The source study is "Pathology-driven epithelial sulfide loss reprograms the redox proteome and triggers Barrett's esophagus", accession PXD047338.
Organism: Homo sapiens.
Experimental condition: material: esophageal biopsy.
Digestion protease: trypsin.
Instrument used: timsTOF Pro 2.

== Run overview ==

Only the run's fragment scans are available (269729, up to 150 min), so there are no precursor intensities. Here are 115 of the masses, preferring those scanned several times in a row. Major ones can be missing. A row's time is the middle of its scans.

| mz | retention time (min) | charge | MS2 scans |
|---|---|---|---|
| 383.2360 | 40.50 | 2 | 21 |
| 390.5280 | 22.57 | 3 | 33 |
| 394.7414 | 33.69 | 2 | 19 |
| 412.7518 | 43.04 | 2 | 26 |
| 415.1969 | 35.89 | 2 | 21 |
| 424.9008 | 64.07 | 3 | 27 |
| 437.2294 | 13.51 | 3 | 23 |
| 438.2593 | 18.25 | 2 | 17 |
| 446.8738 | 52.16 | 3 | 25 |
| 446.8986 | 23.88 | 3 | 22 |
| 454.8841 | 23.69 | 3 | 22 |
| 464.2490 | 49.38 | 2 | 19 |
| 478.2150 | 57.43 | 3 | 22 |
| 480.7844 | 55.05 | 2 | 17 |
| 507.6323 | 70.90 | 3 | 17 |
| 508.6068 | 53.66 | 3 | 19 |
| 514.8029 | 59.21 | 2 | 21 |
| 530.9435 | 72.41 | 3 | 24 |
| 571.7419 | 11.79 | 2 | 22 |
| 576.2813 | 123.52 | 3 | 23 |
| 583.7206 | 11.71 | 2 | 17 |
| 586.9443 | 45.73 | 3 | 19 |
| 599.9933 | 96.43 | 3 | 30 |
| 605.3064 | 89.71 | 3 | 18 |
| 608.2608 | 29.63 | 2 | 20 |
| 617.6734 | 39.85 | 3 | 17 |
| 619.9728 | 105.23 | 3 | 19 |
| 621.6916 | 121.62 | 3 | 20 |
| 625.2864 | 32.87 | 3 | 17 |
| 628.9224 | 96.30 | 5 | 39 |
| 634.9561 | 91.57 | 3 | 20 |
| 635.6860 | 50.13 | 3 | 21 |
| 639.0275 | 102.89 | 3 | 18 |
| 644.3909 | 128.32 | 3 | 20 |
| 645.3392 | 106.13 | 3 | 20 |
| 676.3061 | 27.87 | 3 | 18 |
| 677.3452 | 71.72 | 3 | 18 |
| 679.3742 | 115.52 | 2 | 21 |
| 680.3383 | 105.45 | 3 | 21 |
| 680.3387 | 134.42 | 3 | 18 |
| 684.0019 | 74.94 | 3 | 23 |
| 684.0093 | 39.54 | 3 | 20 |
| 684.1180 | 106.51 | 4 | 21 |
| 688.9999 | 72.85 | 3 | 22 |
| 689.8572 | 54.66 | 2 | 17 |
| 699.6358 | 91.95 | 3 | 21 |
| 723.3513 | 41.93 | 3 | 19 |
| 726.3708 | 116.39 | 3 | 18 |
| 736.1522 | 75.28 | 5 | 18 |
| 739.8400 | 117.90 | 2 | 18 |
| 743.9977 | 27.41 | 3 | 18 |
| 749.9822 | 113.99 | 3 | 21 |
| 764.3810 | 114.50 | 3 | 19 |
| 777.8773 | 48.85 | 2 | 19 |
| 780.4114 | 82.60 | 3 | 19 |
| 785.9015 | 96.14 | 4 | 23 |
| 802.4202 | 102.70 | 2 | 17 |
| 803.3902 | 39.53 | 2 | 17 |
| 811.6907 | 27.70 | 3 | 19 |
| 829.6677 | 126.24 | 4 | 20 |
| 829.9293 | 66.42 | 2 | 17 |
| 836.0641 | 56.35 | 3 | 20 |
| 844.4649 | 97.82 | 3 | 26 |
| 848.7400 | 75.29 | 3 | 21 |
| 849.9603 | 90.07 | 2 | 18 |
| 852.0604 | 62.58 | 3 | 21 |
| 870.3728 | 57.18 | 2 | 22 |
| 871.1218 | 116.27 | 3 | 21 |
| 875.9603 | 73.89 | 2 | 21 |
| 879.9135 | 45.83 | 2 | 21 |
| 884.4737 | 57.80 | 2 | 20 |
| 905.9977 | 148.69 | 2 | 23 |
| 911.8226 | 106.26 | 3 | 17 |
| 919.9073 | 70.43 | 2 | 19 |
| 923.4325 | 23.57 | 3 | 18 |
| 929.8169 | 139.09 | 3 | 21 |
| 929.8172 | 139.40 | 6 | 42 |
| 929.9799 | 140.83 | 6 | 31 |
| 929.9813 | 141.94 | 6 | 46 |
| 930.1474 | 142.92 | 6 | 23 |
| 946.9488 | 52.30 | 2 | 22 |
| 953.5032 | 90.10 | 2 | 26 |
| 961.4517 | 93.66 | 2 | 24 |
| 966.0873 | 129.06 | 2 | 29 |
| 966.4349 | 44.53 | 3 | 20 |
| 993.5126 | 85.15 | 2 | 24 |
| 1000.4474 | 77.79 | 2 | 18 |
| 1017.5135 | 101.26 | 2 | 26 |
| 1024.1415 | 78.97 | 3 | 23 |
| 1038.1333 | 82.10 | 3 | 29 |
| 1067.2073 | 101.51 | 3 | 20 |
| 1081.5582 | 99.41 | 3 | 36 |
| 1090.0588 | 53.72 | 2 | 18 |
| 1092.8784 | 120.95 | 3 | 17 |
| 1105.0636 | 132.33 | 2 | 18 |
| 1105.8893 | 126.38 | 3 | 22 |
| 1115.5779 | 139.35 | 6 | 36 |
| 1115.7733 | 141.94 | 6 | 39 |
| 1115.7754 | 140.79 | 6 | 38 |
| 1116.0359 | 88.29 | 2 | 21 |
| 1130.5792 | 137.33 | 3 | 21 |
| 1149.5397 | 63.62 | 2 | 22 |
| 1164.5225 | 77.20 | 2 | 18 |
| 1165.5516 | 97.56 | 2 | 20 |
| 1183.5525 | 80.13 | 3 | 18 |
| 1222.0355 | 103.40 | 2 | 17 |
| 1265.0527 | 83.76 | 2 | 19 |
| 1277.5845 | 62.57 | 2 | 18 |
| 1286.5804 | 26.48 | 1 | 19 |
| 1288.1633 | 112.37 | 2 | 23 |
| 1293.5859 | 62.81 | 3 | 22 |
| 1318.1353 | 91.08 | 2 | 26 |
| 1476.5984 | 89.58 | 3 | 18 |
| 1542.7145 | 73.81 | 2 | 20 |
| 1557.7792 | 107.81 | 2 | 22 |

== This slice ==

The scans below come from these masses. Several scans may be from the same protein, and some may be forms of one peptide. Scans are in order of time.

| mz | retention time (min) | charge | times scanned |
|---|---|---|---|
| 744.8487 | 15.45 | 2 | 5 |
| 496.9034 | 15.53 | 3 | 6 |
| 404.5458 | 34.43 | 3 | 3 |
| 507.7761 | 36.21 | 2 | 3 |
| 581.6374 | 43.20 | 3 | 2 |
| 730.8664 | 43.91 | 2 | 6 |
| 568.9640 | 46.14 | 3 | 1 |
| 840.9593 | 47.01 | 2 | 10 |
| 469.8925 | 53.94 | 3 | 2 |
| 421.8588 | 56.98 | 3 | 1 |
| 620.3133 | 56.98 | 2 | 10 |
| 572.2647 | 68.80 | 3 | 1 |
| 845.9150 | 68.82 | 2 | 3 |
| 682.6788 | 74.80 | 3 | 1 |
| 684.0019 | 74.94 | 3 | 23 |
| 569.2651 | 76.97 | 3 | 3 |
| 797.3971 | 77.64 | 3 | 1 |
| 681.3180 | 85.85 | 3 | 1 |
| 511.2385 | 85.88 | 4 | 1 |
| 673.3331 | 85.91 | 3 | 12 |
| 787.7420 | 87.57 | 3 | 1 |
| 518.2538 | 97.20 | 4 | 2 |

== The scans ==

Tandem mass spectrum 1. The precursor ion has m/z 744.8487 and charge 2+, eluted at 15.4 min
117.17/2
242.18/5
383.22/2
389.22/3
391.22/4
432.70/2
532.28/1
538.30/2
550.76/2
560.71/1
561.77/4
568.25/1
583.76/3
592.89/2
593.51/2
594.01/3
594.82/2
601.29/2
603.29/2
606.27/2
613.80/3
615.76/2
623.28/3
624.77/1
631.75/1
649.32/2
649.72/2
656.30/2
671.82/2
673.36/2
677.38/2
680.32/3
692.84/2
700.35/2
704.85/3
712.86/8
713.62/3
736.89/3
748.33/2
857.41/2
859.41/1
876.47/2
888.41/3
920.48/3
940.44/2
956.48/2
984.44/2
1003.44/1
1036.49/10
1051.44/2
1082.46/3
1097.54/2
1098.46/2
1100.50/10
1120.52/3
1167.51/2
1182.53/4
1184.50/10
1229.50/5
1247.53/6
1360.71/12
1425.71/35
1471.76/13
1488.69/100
Rank 1: LKM[+15.9949]PDMHVNM[+31.9898]PK (0.25)
Source protein: Neuroblast differentiation-associated protein AHNAK (AHNAK, Q09666), if the peptide is right
Ion assignments: 389.22 is b3 | 550.76 is y9^2+ | 601.29 is b5 | 603.29 is y5-NH3 | 615.76 is y10-NH3^2+ | 623.28 is b10^2+ | 712.86 is p-CH4SO^2+ | 888.41 is y7 | 1003.44 is y8 | 1082.46 is y9-H2O | 1100.50 is y9 | 1229.50 is y10-H2O | 1247.53 is y10

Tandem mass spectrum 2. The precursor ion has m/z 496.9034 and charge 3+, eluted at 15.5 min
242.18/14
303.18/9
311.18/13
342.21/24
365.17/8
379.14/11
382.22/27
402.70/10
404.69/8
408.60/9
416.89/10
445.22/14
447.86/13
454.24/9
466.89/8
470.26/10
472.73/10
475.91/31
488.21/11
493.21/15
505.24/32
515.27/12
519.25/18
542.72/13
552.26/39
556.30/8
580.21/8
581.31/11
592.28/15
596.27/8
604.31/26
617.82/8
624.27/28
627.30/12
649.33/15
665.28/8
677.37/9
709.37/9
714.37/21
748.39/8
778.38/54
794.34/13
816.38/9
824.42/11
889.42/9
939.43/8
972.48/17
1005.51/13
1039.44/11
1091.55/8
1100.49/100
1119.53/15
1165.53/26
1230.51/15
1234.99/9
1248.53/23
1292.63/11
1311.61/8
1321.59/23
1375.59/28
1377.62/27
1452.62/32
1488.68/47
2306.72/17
Rank 1: LKMPDM[+31.9898]HVNM[+15.9949]PK (0.20) or LKM[+31.9898]PDMHVNM[+15.9949]PK (0.15)
The site of the modification is ambiguous.
Source protein: Neuroblast differentiation-associated protein AHNAK (AHNAK, Q09666), if the peptide is right
Ion assignments for the leading candidate: 488.21 is y4-NH3 | 505.24 is y4 | 604.31 is y5 | 624.27 is y10^2+ | 677.37 is y6-CH4SO | 1230.51 is y10-NH3 | 1375.59 is y11

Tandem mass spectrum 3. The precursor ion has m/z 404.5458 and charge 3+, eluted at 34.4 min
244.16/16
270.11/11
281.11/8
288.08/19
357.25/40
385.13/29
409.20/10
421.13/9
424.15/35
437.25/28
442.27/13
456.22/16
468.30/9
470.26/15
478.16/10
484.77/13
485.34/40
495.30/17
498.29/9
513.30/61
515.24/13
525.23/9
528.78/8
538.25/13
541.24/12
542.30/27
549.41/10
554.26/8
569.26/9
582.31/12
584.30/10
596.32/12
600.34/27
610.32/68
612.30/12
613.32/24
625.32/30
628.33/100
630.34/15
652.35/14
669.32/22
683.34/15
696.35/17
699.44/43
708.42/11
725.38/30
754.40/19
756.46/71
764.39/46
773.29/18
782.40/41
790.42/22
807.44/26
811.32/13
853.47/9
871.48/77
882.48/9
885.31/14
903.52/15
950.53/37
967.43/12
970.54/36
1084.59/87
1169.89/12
Rank 1: GEGPDGDVKLPK (0.99)
Source protein: Neuroblast differentiation-associated protein AHNAK (AHNAK, Q09666)
Ion assignments: 244.16 is y2 | 357.25 is y3 | 385.13 is int(PDGD) | 484.77 is y9^2+ | 485.34 is y4 | 612.30 is int(PDGDVK) | 699.44 is y6 | 756.46 is y7 | 853.47 is y8-H2O | 871.48 is y8 | 950.53 is y9-H2O

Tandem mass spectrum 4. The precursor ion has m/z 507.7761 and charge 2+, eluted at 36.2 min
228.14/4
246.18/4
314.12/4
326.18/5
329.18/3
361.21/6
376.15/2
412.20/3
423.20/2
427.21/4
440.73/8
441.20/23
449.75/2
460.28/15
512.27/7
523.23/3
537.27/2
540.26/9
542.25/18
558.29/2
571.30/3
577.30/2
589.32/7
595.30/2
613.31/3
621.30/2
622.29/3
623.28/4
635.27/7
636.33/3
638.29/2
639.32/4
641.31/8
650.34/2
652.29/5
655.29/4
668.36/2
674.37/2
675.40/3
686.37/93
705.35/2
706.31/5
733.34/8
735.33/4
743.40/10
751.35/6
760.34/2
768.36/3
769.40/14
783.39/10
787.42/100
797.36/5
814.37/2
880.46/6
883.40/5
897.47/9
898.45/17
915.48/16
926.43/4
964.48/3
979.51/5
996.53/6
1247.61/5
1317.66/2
Rank 1: VQTPEVDVK (0.99)
Source protein: Neuroblast differentiation-associated protein AHNAK (AHNAK, Q09666)
Ion assignments: 246.18 is y2 | 329.18 is b3 | 361.21 is y3 | 441.20 is int(PEVD) | 460.28 is y4 | 537.27 is b5-H2O | 540.26 is int(PEVDV) | 571.30 is y5-H2O | 589.32 is y5 | 636.33 is b6-H2O | 668.36 is y6-H2O | 686.37 is y6 | 787.42 is y7 | 897.47 is y8-H2O | 898.45 is y8-NH3 | 915.48 is y8

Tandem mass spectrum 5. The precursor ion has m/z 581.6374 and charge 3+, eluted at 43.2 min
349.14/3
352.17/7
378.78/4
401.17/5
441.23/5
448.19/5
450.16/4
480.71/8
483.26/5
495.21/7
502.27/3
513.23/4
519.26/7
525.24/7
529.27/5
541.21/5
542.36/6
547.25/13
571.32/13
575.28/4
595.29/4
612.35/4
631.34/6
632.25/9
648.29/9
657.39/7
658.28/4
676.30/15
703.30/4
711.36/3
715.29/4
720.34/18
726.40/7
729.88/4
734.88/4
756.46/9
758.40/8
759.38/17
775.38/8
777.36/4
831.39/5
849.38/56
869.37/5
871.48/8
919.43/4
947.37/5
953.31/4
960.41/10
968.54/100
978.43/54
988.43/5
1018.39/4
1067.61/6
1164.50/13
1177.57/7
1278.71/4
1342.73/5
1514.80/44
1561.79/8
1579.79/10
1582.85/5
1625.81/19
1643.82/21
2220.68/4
Rank 1: VEGDM[+15.9949]KVPDVDIKGPK (0.99)
Source protein: Neuroblast differentiation-associated protein AHNAK (AHNAK, Q09666)
Ion assignments: 401.17 is b4 | 448.19 is int(GDM[+15.9949]K) | 542.36 is y5 | 657.39 is y6 | 658.28 is b6-H2O | 676.30 is b6 | 711.36 is b7-CH4SO | 756.46 is y7 | 871.48 is y8 | 968.54 is y9 | 1067.61 is y10 | 1342.73 is y12 | 1514.80 is y14 | 1625.81 is y15-H2O | 1643.82 is y15

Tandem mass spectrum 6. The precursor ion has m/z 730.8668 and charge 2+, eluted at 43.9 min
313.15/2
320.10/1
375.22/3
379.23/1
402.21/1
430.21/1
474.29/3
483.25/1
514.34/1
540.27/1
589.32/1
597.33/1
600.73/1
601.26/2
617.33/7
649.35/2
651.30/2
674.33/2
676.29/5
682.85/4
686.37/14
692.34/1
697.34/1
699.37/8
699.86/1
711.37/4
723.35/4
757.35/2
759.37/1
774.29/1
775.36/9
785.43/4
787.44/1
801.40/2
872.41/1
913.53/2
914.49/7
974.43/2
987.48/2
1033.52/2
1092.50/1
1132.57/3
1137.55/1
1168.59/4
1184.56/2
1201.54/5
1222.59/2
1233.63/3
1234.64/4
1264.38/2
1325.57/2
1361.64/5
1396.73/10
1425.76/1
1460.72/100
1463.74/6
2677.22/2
Relative to scan 5, this peptide measures about 282.17 Da lighter. The peaks in common include scan 5's b6. Shifted by that mass: scan 5's y6 to 375.22 (y3 here), y7 to 474.29 (y4 here), y8 to 589.32 (y5 here), y9 to 686.37 (y6 here), y10 to 785.43 (y7 here).
Rank 1: VEGDM[+15.9949]KVPDVDIK (0.99)
Source protein: Neuroblast differentiation-associated protein AHNAK (AHNAK, Q09666)
Ion assignments: 375.22 is y3 | 474.29 is y4 | 589.32 is y5 | 676.29 is b6 | 686.37 is y6 | 711.37 is b7-CH4SO | 757.35 is b7-H2O | 775.36 is b7 | 785.43 is y7 | 872.41 is b8 | 913.53 is y8 | 1201.54 is b11 | 1361.64 is y12 | 1460.72 is p

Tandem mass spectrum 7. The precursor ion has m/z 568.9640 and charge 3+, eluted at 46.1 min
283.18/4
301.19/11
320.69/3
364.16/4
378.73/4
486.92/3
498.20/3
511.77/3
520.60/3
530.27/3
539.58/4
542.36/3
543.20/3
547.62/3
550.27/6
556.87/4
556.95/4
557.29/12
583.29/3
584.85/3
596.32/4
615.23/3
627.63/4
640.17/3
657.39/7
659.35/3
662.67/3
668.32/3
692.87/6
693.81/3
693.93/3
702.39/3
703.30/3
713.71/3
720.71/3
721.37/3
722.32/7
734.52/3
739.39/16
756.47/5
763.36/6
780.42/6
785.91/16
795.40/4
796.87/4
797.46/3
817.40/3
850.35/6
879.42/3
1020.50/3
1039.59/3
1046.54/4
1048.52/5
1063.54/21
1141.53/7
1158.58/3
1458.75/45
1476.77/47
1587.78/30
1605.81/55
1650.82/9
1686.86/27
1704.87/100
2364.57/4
Rank 1: VEGDLKGPEVDIKGPK with an aluminium ion in place of three protons (+23.958 Da); the site is not settled (0.45) or VEGDLKGPEVDLKGPK and an aluminium ion in place of three protons (+23.958 Da), position not fixed by the fragments (0.45)
Leucine and isoleucine cannot be told apart here.
Source protein: Neuroblast differentiation-associated protein AHNAK (AHNAK, Q09666)
Ion assignments for the leading candidate: 283.18 is y3-H2O | 301.19 is y3 | 320.69 is y6-NH3^2+ | 378.73 is y7^2+ | 542.36 is y5 | 596.32 is y11^2+ | 657.39 is y6 | 756.47 is y7 | 1063.54 is y10 | 1458.75 is y14-H2O | 1476.77 is y14 | 1587.78 is y15-H2O | 1605.81 is y15 | 1704.87 is p

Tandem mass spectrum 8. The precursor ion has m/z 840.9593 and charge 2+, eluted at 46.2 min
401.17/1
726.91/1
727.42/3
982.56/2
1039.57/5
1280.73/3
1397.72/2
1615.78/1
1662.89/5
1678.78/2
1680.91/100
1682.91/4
Rank 1: VEGDLKGPEVDIKGPK (0.45) or VEGDLKGPEVDLKGPK (0.45)
Leucine and isoleucine cannot be told apart here.
Source protein: Neuroblast differentiation-associated protein AHNAK (AHNAK, Q09666)
Ion assignments for the leading candidate: 401.17 is b4 | 726.91 is y14^2+ | 982.56 is y9 | 1039.57 is y10 | 1680.91 is p

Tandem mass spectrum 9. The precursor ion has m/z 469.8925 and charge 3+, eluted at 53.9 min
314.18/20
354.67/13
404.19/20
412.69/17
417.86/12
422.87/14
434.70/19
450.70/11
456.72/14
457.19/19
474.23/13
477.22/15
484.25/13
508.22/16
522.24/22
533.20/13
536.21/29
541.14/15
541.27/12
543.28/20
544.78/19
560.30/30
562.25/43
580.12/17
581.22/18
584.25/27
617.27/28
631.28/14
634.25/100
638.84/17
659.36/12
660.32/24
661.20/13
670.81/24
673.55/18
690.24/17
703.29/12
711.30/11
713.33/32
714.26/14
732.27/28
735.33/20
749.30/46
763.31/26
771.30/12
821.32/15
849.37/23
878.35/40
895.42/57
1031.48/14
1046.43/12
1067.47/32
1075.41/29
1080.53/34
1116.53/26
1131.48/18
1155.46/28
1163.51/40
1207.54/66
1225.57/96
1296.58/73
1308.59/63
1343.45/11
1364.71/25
Rank 1: VDINAPDVEVQGK with an aluminium ion in place of three protons (+23.958 Da) (unlocalised) (0.40)
Source protein: Neuroblast differentiation-associated protein AHNAK (AHNAK, Q09666), if the peptide is right
Ion assignments: 314.18 is y3-H2O | 543.28 is y5-NH3 | 560.30 is y5 | 659.36 is y6 | 732.27 is b7-NH3 | 749.30 is b7 | 1308.59 is y12

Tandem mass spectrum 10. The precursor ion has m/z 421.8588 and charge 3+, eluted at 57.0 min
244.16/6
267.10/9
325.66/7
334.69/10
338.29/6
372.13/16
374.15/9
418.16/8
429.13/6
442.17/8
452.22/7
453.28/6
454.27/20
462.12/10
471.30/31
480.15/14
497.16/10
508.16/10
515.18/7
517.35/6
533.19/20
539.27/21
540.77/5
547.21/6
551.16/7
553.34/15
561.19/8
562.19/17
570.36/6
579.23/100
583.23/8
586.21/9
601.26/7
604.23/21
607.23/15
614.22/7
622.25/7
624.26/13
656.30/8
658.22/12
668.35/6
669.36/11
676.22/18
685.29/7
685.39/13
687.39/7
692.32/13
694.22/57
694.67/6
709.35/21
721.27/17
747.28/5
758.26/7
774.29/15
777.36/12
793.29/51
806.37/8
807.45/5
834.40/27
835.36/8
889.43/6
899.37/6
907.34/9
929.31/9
Rank 1: GEGPDVDVNLPK, carrying an aluminium ion in place of three protons (+23.958 Da) at an undetermined site (0.90)
Source protein: Neuroblast differentiation-associated protein AHNAK (AHNAK, Q09666)
Ion assignments: 244.16 is y2 | 454.27 is y4-NH3 | 471.30 is y4 | 539.27 is y10^2+ | 553.34 is y5-NH3 | 570.36 is y5 | 676.22 is b7-H2O | 692.32 is y6-NH3 | 694.22 is b7 | 709.35 is y6 | 793.29 is b8 | 907.34 is b9

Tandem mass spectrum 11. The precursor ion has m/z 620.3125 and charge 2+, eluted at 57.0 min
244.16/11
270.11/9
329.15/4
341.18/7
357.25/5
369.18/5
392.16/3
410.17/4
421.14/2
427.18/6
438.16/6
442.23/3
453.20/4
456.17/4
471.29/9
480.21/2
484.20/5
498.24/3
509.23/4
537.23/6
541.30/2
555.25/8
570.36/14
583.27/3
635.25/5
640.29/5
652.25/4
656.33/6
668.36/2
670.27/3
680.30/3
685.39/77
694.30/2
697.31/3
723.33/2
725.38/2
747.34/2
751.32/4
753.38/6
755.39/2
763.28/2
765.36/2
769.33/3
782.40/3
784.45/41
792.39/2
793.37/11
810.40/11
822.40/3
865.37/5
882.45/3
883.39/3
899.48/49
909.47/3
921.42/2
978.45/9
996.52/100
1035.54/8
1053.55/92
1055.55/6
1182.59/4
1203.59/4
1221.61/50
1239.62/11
Compared with scan 10, this peptide measures about 23.94 Da lighter. The peaks in common include that scan's y2, y4 and y5. Moved by the same mass: that scan's b7 to 670.27, b8 to 769.33.
Rank 1: GEGPDVDVNLPK (0.99)
Source protein: Neuroblast differentiation-associated protein AHNAK (AHNAK, Q09666)
Ion assignments: 244.16 is y2 | 270.11 is int(GPD) | 357.25 is y3 | 369.18 is int(GPDV) | 427.18 is int(PDVD) | 438.16 is b5-H2O | 442.23 is int(DVNL) | 456.17 is b5 | 471.29 is y4 | 537.23 is b6-H2O | 570.36 is y5 | 640.29 is int(PDVDVN) | 652.25 is b7-H2O | 668.36 is y6-NH3 | 670.27 is b7 | 685.39 is y6 | 751.32 is b8-H2O | 769.33 is b8 | 784.45 is y7 | 865.37 is b9-H2O | 882.45 is y8-NH3 | 899.48 is y8 | 978.45 is b10-H2O | 1035.54 is y10-H2O | 1053.55 is y10 | 1182.59 is y11 | 1239.62 is p

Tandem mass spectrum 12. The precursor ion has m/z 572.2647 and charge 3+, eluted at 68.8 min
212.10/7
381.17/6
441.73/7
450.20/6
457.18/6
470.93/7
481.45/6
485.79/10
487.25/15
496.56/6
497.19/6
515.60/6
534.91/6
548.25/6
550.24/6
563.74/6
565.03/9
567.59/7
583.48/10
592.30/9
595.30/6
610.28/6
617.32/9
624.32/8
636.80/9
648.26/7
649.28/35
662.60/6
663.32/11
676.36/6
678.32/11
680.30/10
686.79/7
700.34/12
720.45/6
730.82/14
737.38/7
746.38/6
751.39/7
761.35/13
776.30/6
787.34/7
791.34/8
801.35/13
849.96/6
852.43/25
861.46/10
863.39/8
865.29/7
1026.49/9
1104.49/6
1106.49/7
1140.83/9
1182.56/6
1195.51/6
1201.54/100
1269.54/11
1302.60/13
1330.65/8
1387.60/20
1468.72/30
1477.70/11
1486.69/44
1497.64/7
Rank 1: IDVDAPDIDIHGPDAK + an aluminium ion in place of three protons (+23.958 Da) (site open) (0.90)
Source protein: Neuroblast differentiation-associated protein AHNAK (AHNAK, Q09666)
Ion assignments: 487.25 is y5 | 636.80 is y12^2+ | 737.38 is y7 | 801.35 is y15^2+ | 852.43 is y8 | 863.39 is b8 | 1104.49 is y10 | 1201.54 is y11 | 1387.60 is y13 | 1486.69 is y14 | 1497.64 is b14

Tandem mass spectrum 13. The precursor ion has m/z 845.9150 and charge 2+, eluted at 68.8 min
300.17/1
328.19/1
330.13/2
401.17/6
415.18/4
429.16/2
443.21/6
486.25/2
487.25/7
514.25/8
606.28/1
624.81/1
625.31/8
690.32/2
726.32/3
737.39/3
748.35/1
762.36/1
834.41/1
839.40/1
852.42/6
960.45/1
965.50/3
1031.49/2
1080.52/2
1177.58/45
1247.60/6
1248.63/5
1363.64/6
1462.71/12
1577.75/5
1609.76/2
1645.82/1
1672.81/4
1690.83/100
Against scan 12, this peptide measures about 23.96 Da lighter. The peaks in common include scan 12's y5, y7 and y8. Shifted by that mass, divided by the ion's charge: scan 12's y10 to 1080.52, y11 to 1177.58, y12^2+ to 624.81, y13 to 1363.64, y14 to 1462.71.
Rank 1: IDVDAPDIDIHGPDAK (0.99)
Source protein: Neuroblast differentiation-associated protein AHNAK (AHNAK, Q09666)
Ion assignments: 328.19 is b3 | 401.17 is int(DVDA) | 443.21 is b4 | 486.25 is a5 | 487.25 is y5 | 514.25 is b5 | 624.81 is y12^2+ | 726.32 is b7 | 737.39 is y7 | 834.41 is y8-H2O | 839.40 is b8 | 852.42 is y8 | 965.50 is y9 | 1080.52 is y10 | 1177.58 is y11 | 1248.63 is y12 | 1363.64 is y13 | 1462.71 is y14 | 1577.75 is y15 | 1690.83 is p

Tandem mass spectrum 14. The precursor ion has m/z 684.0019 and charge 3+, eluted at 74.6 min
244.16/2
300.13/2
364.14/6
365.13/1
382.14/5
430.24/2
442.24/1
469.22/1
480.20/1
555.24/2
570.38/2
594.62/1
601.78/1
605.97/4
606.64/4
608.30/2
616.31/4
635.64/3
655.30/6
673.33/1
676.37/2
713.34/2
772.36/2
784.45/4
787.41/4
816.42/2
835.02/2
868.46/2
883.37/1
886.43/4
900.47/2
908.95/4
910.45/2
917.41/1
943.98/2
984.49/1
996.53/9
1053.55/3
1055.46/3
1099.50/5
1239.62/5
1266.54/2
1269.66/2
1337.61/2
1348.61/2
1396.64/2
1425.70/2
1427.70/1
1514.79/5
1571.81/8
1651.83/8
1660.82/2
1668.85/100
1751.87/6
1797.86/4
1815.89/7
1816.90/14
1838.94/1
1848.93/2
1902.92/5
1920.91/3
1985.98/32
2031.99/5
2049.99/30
Compared with scan 11, the neutral mass is about 810.37 Da heavier. Shared peaks include that scan's y2, y7 and y10. Moved by the same mass: that scan's b5 to 1266.54 (b12 here).
Rank 1: FSM[+15.9949]PGFKGEGPDVDVNLPK (0.99)
Source protein: Neuroblast differentiation-associated protein AHNAK (AHNAK, Q09666)
Ion assignments: 244.16 is y2 | 364.14 is b3-H2O | 382.14 is b3 | 430.24 is int(PGFK) | 605.97 is y17^3+ | 616.31 is int(PGFKGE) | 784.45 is y7 | 996.53 is y9 | 1053.55 is y10 | 1239.62 is y12 | 1266.54 is b12 | 1514.79 is y14 | 1571.81 is y15 | 1651.83 is y16-NH3 | 1668.85 is y16 | 1797.86 is y17-H2O | 1815.89 is y17 | 1816.90 is y17 M+1 | 1902.92 is y18 | 2049.99 is p

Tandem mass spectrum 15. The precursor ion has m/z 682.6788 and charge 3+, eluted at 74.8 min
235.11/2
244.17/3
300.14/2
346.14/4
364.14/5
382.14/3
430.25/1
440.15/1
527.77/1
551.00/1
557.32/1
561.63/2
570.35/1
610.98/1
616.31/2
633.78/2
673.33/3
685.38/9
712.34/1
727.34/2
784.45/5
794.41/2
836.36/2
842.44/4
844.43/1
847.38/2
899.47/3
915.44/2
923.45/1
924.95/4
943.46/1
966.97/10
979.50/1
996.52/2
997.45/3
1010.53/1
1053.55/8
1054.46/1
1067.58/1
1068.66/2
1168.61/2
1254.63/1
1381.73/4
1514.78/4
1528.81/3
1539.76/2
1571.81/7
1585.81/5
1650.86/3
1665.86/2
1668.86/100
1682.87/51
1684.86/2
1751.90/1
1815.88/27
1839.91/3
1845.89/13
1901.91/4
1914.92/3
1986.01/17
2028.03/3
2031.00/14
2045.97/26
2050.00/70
Rank 1: ISM[+31.9898]PGFKGEGPEVDVNLPK (0.90)
Source protein: Neuroblast differentiation-associated protein AHNAK (AHNAK, Q09666)
Ion assignments: 244.17 is y2 | 346.14 is b3-H2O | 561.63 is y16^3+ | 570.35 is y5 | 616.31 is int(PGFKGE) | 685.38 is y6 | 784.45 is y7 | 923.45 is y17^2+ | 966.97 is y18^2+ | 1010.53 is y9 | 1067.58 is y10 | 1381.73 is y13 | 1528.81 is y14 | 1585.81 is y15 | 1665.86 is y16-NH3 | 1682.87 is y16 | 1845.89 is y17 | 1914.92 is y18-H2O

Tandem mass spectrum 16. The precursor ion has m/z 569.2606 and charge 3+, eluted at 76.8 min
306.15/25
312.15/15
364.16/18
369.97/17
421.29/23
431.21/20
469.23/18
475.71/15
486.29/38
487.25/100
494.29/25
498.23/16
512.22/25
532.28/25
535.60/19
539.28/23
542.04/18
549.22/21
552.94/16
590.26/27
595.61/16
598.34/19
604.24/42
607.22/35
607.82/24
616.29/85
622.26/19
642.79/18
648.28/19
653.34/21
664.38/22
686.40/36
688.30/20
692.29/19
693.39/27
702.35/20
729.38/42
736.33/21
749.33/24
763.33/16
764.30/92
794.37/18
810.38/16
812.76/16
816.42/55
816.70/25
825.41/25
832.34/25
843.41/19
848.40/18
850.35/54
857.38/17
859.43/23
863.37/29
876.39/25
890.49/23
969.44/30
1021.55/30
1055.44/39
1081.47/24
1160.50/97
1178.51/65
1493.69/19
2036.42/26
Rank 1: VDVDVPDVNIEGPDAK with an aluminium ion in place of three protons (+23.958 Da); the site is not settled (0.40)
Source protein: Neuroblast differentiation-associated protein AHNAK (AHNAK, Q09666), if the peptide is right
Ion assignments: 312.15 is int(DVP) | 469.23 is y5-H2O | 487.25 is y5 | 616.29 is y6 | 688.30 is y13-NH3^2+ | 729.38 is y7 | 764.30 is b7 | 825.41 is y8-H2O | 843.41 is y8 | 863.37 is b8 | 1081.47 is y10 | 1160.50 is y11-H2O | 1178.51 is y11

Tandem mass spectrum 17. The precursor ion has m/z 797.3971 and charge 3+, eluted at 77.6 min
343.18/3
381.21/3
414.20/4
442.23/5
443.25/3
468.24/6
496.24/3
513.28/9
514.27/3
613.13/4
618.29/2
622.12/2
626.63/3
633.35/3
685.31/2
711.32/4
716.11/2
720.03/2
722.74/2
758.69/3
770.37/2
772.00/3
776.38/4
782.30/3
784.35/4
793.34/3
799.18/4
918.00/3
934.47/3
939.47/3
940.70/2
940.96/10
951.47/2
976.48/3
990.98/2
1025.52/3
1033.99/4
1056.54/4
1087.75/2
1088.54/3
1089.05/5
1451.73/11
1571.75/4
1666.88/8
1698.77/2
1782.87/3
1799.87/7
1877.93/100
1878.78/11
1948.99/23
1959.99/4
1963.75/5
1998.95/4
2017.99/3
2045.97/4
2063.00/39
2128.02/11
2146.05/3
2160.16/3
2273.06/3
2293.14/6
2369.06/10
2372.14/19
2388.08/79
Rank 1: VDINAPDVDVQGPDWHLKM[+15.9949]PK (0.90)
Source protein: Neuroblast differentiation-associated protein AHNAK (AHNAK, Q09666)
Ion assignments: 414.20 is int(DINA) | 442.23 is b4 | 496.24 is b5-NH3 | 939.47 is y16^2+ | 1088.54 is y19^2+ | 1089.05 is y19^2+ M+1 | 1451.73 is y12 | 1877.93 is y16 | 1948.99 is y17 | 2045.97 is y18-NH3 | 2063.00 is y18 | 2273.06 is y20-H2O

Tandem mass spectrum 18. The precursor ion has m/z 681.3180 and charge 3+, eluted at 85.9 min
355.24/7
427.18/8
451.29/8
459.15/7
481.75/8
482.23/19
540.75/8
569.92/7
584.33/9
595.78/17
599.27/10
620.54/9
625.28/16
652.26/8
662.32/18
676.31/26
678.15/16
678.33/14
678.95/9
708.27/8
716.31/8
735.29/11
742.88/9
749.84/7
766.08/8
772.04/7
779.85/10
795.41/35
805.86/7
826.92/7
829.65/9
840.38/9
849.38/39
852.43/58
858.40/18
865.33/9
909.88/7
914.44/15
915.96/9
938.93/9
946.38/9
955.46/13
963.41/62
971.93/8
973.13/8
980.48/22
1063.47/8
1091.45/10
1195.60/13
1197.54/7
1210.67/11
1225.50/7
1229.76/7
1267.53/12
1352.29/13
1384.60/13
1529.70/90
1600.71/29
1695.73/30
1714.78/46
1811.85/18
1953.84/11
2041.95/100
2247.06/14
Against scan 17, the neutral mass is about 348.24 Da lighter. Moved by the same mass, divided by the ion's charge: that scan's y16 to 1529.70 (y13 here), y18 to 1714.78 (y15 here), y19^2+ to 914.44 (y16^2+ here).
Rank 1: VDINAPDVDVQGPDWHLK, carrying an aluminium ion in place of three protons (+23.958 Da) at an undetermined site (0.90)
Source protein: Neuroblast differentiation-associated protein AHNAK (AHNAK, Q09666)
Ion assignments: 481.75 is y8-H2O^2+ | 482.23 is y8-NH3^2+ | 795.41 is y6 | 849.38 is y15-NH3^2+ | 852.43 is y7 | 914.44 is y16^2+ | 946.38 is b9-NH3 | 963.41 is b9 | 971.93 is y17^2+ | 980.48 is y8 | 1529.70 is y13 | 1600.71 is y14 | 1714.78 is y15 | 2041.95 is p

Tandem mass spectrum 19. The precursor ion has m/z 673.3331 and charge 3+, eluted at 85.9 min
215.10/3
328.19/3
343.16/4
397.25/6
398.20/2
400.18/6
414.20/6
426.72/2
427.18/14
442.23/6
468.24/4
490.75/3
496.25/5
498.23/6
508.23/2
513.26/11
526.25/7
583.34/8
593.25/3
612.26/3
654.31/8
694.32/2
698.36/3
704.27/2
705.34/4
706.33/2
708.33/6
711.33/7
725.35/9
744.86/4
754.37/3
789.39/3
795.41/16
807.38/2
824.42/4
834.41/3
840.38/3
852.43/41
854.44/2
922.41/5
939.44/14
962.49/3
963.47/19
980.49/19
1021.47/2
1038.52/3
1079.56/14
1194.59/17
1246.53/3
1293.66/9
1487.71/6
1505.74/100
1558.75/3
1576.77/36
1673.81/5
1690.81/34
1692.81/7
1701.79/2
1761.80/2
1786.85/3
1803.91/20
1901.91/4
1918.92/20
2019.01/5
Relative to scan 18, the neutral mass is about 23.95 Da lighter. Recurring here: that scan's y6, y7 and y8. Moved by the same mass: scan 18's b9 to 939.44, y13 to 1505.74, y14 to 1576.77, y15 to 1690.81.
Rank 1: VDINAPDVDVQGPDWHLK (0.99)
Source protein: Neuroblast differentiation-associated protein AHNAK (AHNAK, Q09666)
Ion assignments: 215.10 is b2 | 328.19 is b3 | 343.16 is int(DIN) | 397.25 is y3 | 400.18 is int(DVQG) | 414.20 is int(DINA) | 426.72 is y7^2+ | 427.18 is int(PDVD) | 442.23 is b4 | 490.75 is y8^2+ | 513.26 is b5 | 526.25 is int(PDVDV) | 583.34 is y4 | 654.31 is int(PDVDVQ) | 698.36 is y5 | 708.33 is b7-NH3 | 725.35 is b7 | 744.86 is y13-NH3^2+ | 795.41 is y6 | 807.38 is b8-NH3 | 824.42 is b8 | 834.41 is y7-H2O | 852.43 is y7 | 922.41 is b9-NH3 | 939.44 is b9 | 962.49 is y8-H2O | 963.47 is y8-NH3 | 980.49 is y8 | 1021.47 is b10-NH3 | 1038.52 is b10 | 1079.56 is y9 | 1194.59 is y10 | 1293.66 is y11 | 1487.71 is y13-H2O | 1505.74 is y13 | 1558.75 is y14-H2O | 1576.77 is y14 | 1673.81 is y15-NH3 | 1690.81 is y15 | 1786.85 is y16-NH3 | 1803.91 is y16 | 1901.91 is y17-NH3 | 1918.92 is y17

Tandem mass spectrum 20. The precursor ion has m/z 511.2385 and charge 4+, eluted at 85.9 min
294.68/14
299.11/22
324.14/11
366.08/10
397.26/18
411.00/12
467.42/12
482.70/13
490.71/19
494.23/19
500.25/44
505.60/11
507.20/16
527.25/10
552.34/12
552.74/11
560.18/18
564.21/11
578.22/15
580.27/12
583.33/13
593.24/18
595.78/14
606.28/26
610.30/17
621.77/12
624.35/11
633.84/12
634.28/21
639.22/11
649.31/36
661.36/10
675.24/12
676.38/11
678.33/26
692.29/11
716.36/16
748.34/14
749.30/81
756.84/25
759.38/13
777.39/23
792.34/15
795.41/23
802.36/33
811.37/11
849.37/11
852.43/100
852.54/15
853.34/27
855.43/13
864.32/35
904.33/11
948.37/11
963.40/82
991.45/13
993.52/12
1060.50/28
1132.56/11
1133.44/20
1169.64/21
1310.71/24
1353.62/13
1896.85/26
Rank 1: VDINAPDVDVQGPDWHLK with an aluminium ion in place of three protons (+23.958 Da); the site is not settled (0.40)
Source protein: Neuroblast differentiation-associated protein AHNAK (AHNAK, Q09666), if the peptide is right
Ion assignments: 397.26 is y3 | 583.33 is y4 | 606.28 is a6 | 634.28 is b6 | 649.31 is int(PDWHL) | 749.30 is b7 | 795.41 is y6 | 852.43 is y7 | 963.40 is b9

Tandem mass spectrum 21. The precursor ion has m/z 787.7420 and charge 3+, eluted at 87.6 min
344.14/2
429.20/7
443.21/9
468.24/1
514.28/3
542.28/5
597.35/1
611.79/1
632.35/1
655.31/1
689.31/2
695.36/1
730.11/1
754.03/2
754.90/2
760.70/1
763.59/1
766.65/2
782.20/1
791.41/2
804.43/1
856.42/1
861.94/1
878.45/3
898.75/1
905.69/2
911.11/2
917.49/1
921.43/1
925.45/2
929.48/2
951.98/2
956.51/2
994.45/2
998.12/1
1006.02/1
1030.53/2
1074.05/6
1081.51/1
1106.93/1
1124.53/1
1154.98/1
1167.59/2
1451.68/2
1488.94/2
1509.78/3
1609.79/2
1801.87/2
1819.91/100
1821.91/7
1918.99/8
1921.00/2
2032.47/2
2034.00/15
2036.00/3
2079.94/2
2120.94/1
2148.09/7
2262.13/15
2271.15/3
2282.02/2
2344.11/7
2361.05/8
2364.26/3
Rank 1: VDIDVPDVGVQGPDWHLKM[+15.9949]PK (0.50) or VDIDVPDVGVQGPDW[+15.9949]HLKMPK (0.25) or VDIDVPDVGVQGP[+15.9949]DWHLKMPK (0.05) or VDIDVPDVGVQGPDWHLKMP[+15.9949]K (0.05)
The site of the modification is ambiguous.
Source protein: Neuroblast differentiation-associated protein AHNAK (AHNAK, Q09666)
Ion assignments for the leading candidate: 344.14 is int(DID) | 443.21 is b4 | 514.28 is a5 | 542.28 is b5 | 754.90 is y13^2+ | 804.43 is y14^2+ | 856.42 is b16-H2O^2+ | 861.94 is y15^2+ | 1074.05 is y19^2+ | 1167.59 is y9 | 1801.87 is y16-H2O | 1819.91 is y16 | 1918.99 is y17 | 2034.00 is y18 | 2262.13 is y20

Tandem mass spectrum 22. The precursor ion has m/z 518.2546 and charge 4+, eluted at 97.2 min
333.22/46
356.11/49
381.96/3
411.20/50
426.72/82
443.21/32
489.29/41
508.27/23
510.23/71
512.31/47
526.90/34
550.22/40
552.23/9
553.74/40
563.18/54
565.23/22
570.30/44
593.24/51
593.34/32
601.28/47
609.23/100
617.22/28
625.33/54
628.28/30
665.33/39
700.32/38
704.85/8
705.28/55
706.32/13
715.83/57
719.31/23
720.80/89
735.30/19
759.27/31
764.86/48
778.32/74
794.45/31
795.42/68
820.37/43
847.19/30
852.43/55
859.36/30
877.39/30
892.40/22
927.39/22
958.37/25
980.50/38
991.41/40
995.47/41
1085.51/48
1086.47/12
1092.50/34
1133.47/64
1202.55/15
Rank 1: VDIDVPDVNVQGPDWHLK with an aluminium ion in place of three protons (+23.958 Da) (unlocalised) (0.40)
Source protein: Neuroblast differentiation-associated protein AHNAK (AHNAK, Q09666), if the peptide is right
Ion assignments: 426.72 is y7^2+ | 443.21 is b4 | 510.23 is y13^3+ | 764.86 is y13^2+ | 778.32 is b7 | 795.42 is y6 | 852.43 is y7 | 859.36 is b8-H2O | 877.39 is b8 | 980.50 is y8 | 991.41 is b9

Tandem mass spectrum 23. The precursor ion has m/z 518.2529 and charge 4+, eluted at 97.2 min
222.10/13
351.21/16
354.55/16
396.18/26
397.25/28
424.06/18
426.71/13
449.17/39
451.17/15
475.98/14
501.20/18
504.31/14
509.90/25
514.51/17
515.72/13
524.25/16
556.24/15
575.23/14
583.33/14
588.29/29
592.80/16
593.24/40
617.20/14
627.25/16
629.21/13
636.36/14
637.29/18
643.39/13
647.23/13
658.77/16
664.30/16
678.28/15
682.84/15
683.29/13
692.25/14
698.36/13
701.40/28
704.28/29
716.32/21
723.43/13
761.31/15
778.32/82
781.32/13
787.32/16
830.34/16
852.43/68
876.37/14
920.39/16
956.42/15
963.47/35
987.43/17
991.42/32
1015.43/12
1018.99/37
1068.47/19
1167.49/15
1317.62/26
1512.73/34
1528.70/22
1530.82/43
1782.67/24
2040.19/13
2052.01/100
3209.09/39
Rank 1: VDIDVPDVNVQGPDWHLK with an aluminium ion in place of three protons (+23.958 Da); the site is not settled (0.40)
Source protein: Neuroblast differentiation-associated protein AHNAK (AHNAK, Q09666), if the peptide is right
Ion assignments: 426.71 is y7^2+ | 583.33 is y4 | 588.29 is y10-H2O^2+ | 698.36 is y5 | 716.32 is y12^2+ | 778.32 is b7 | 852.43 is y7 | 963.47 is y8-NH3 | 991.42 is b9 | 1528.70 is y13

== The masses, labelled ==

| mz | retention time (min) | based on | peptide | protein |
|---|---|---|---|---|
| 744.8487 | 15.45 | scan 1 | LKM[+15.9949]PDMHVNM[+31.9898]PK (only a guess) | AHNAK, if the peptide is right |
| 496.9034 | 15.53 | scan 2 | LKMPDM[+31.9898]HVNM[+15.9949]PK (only a guess) | AHNAK, if the peptide is right |
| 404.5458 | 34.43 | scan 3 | GEGPDGDVKLPK | AHNAK |
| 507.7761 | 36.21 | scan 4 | VQTPEVDVK | AHNAK |
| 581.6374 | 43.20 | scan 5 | VEGDM[+15.9949]KVPDVDIKGPK | AHNAK |
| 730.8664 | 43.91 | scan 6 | VEGDM[+15.9949]KVPDVDIK | AHNAK |
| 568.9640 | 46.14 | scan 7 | VEGDLKGPEVDIKGPK + an aluminium ion in place of three protons (+23.958 Da) (site open) (I or L uncertain) | AHNAK |
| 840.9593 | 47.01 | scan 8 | VEGDLKGPEVDIKGPK (I or L uncertain) | AHNAK |
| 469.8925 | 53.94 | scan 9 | VDINAPDVEVQGK with an aluminium ion in place of three protons (+23.958 Da); the site is not settled (only a guess) | AHNAK, if the peptide is right |
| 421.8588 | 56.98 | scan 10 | GEGPDVDVNLPK with an aluminium ion in place of three protons (+23.958 Da); the site is not settled | AHNAK |
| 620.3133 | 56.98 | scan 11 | GEGPDVDVNLPK | AHNAK |
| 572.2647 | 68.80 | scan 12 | IDVDAPDIDIHGPDAK plus an aluminium ion in place of three protons (+23.958 Da), site not determined | AHNAK |
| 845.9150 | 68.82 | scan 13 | IDVDAPDIDIHGPDAK | AHNAK |
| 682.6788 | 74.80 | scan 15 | ISM[+31.9898]PGFKGEGPEVDVNLPK | AHNAK |
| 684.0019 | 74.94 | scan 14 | FSM[+15.9949]PGFKGEGPDVDVNLPK | AHNAK |
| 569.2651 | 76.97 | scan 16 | VDVDVPDVNIEGPDAK and an aluminium ion in place of three protons (+23.958 Da), position not fixed by the fragments (only a guess) | AHNAK, if the peptide is right |
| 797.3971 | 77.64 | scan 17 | VDINAPDVDVQGPDWHLKM[+15.9949]PK | AHNAK |
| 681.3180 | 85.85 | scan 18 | VDINAPDVDVQGPDWHLK with an aluminium ion in place of three protons (+23.958 Da) (unlocalised) | AHNAK |
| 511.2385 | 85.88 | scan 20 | VDINAPDVDVQGPDWHLK + an aluminium ion in place of three protons (+23.958 Da) (site open) (only a guess) | AHNAK, if the peptide is right |
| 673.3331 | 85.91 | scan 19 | VDINAPDVDVQGPDWHLK | AHNAK |
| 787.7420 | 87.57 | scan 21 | VDIDVPDVGVQGPDWHLKM[+15.9949]PK (site uncertain) | AHNAK |
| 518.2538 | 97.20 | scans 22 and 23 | VDIDVPDVNVQGPDWHLK with an aluminium ion in place of three protons (+23.958 Da); the site is not settled (only a guess) | AHNAK, if the peptide is right |

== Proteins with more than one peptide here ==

- Scans 3, 4, 5, 6, 7, 8, 10, 11, 12, 13, 14, 15, 17, 18, 19 and 21: 12 peptides of Neuroblast differentiation-associated protein AHNAK (AHNAK, Q09666). These scans cover residues 2604-2619, 2653-2664, 2781-2792, 3004-3024, 3030-3048, 3116-3152, 3158-3176, 3260-3275 and 3364-3372 of its 5890 residues. Scans 1, 2, 9, 16, 20, 22 and 23 may belong here too.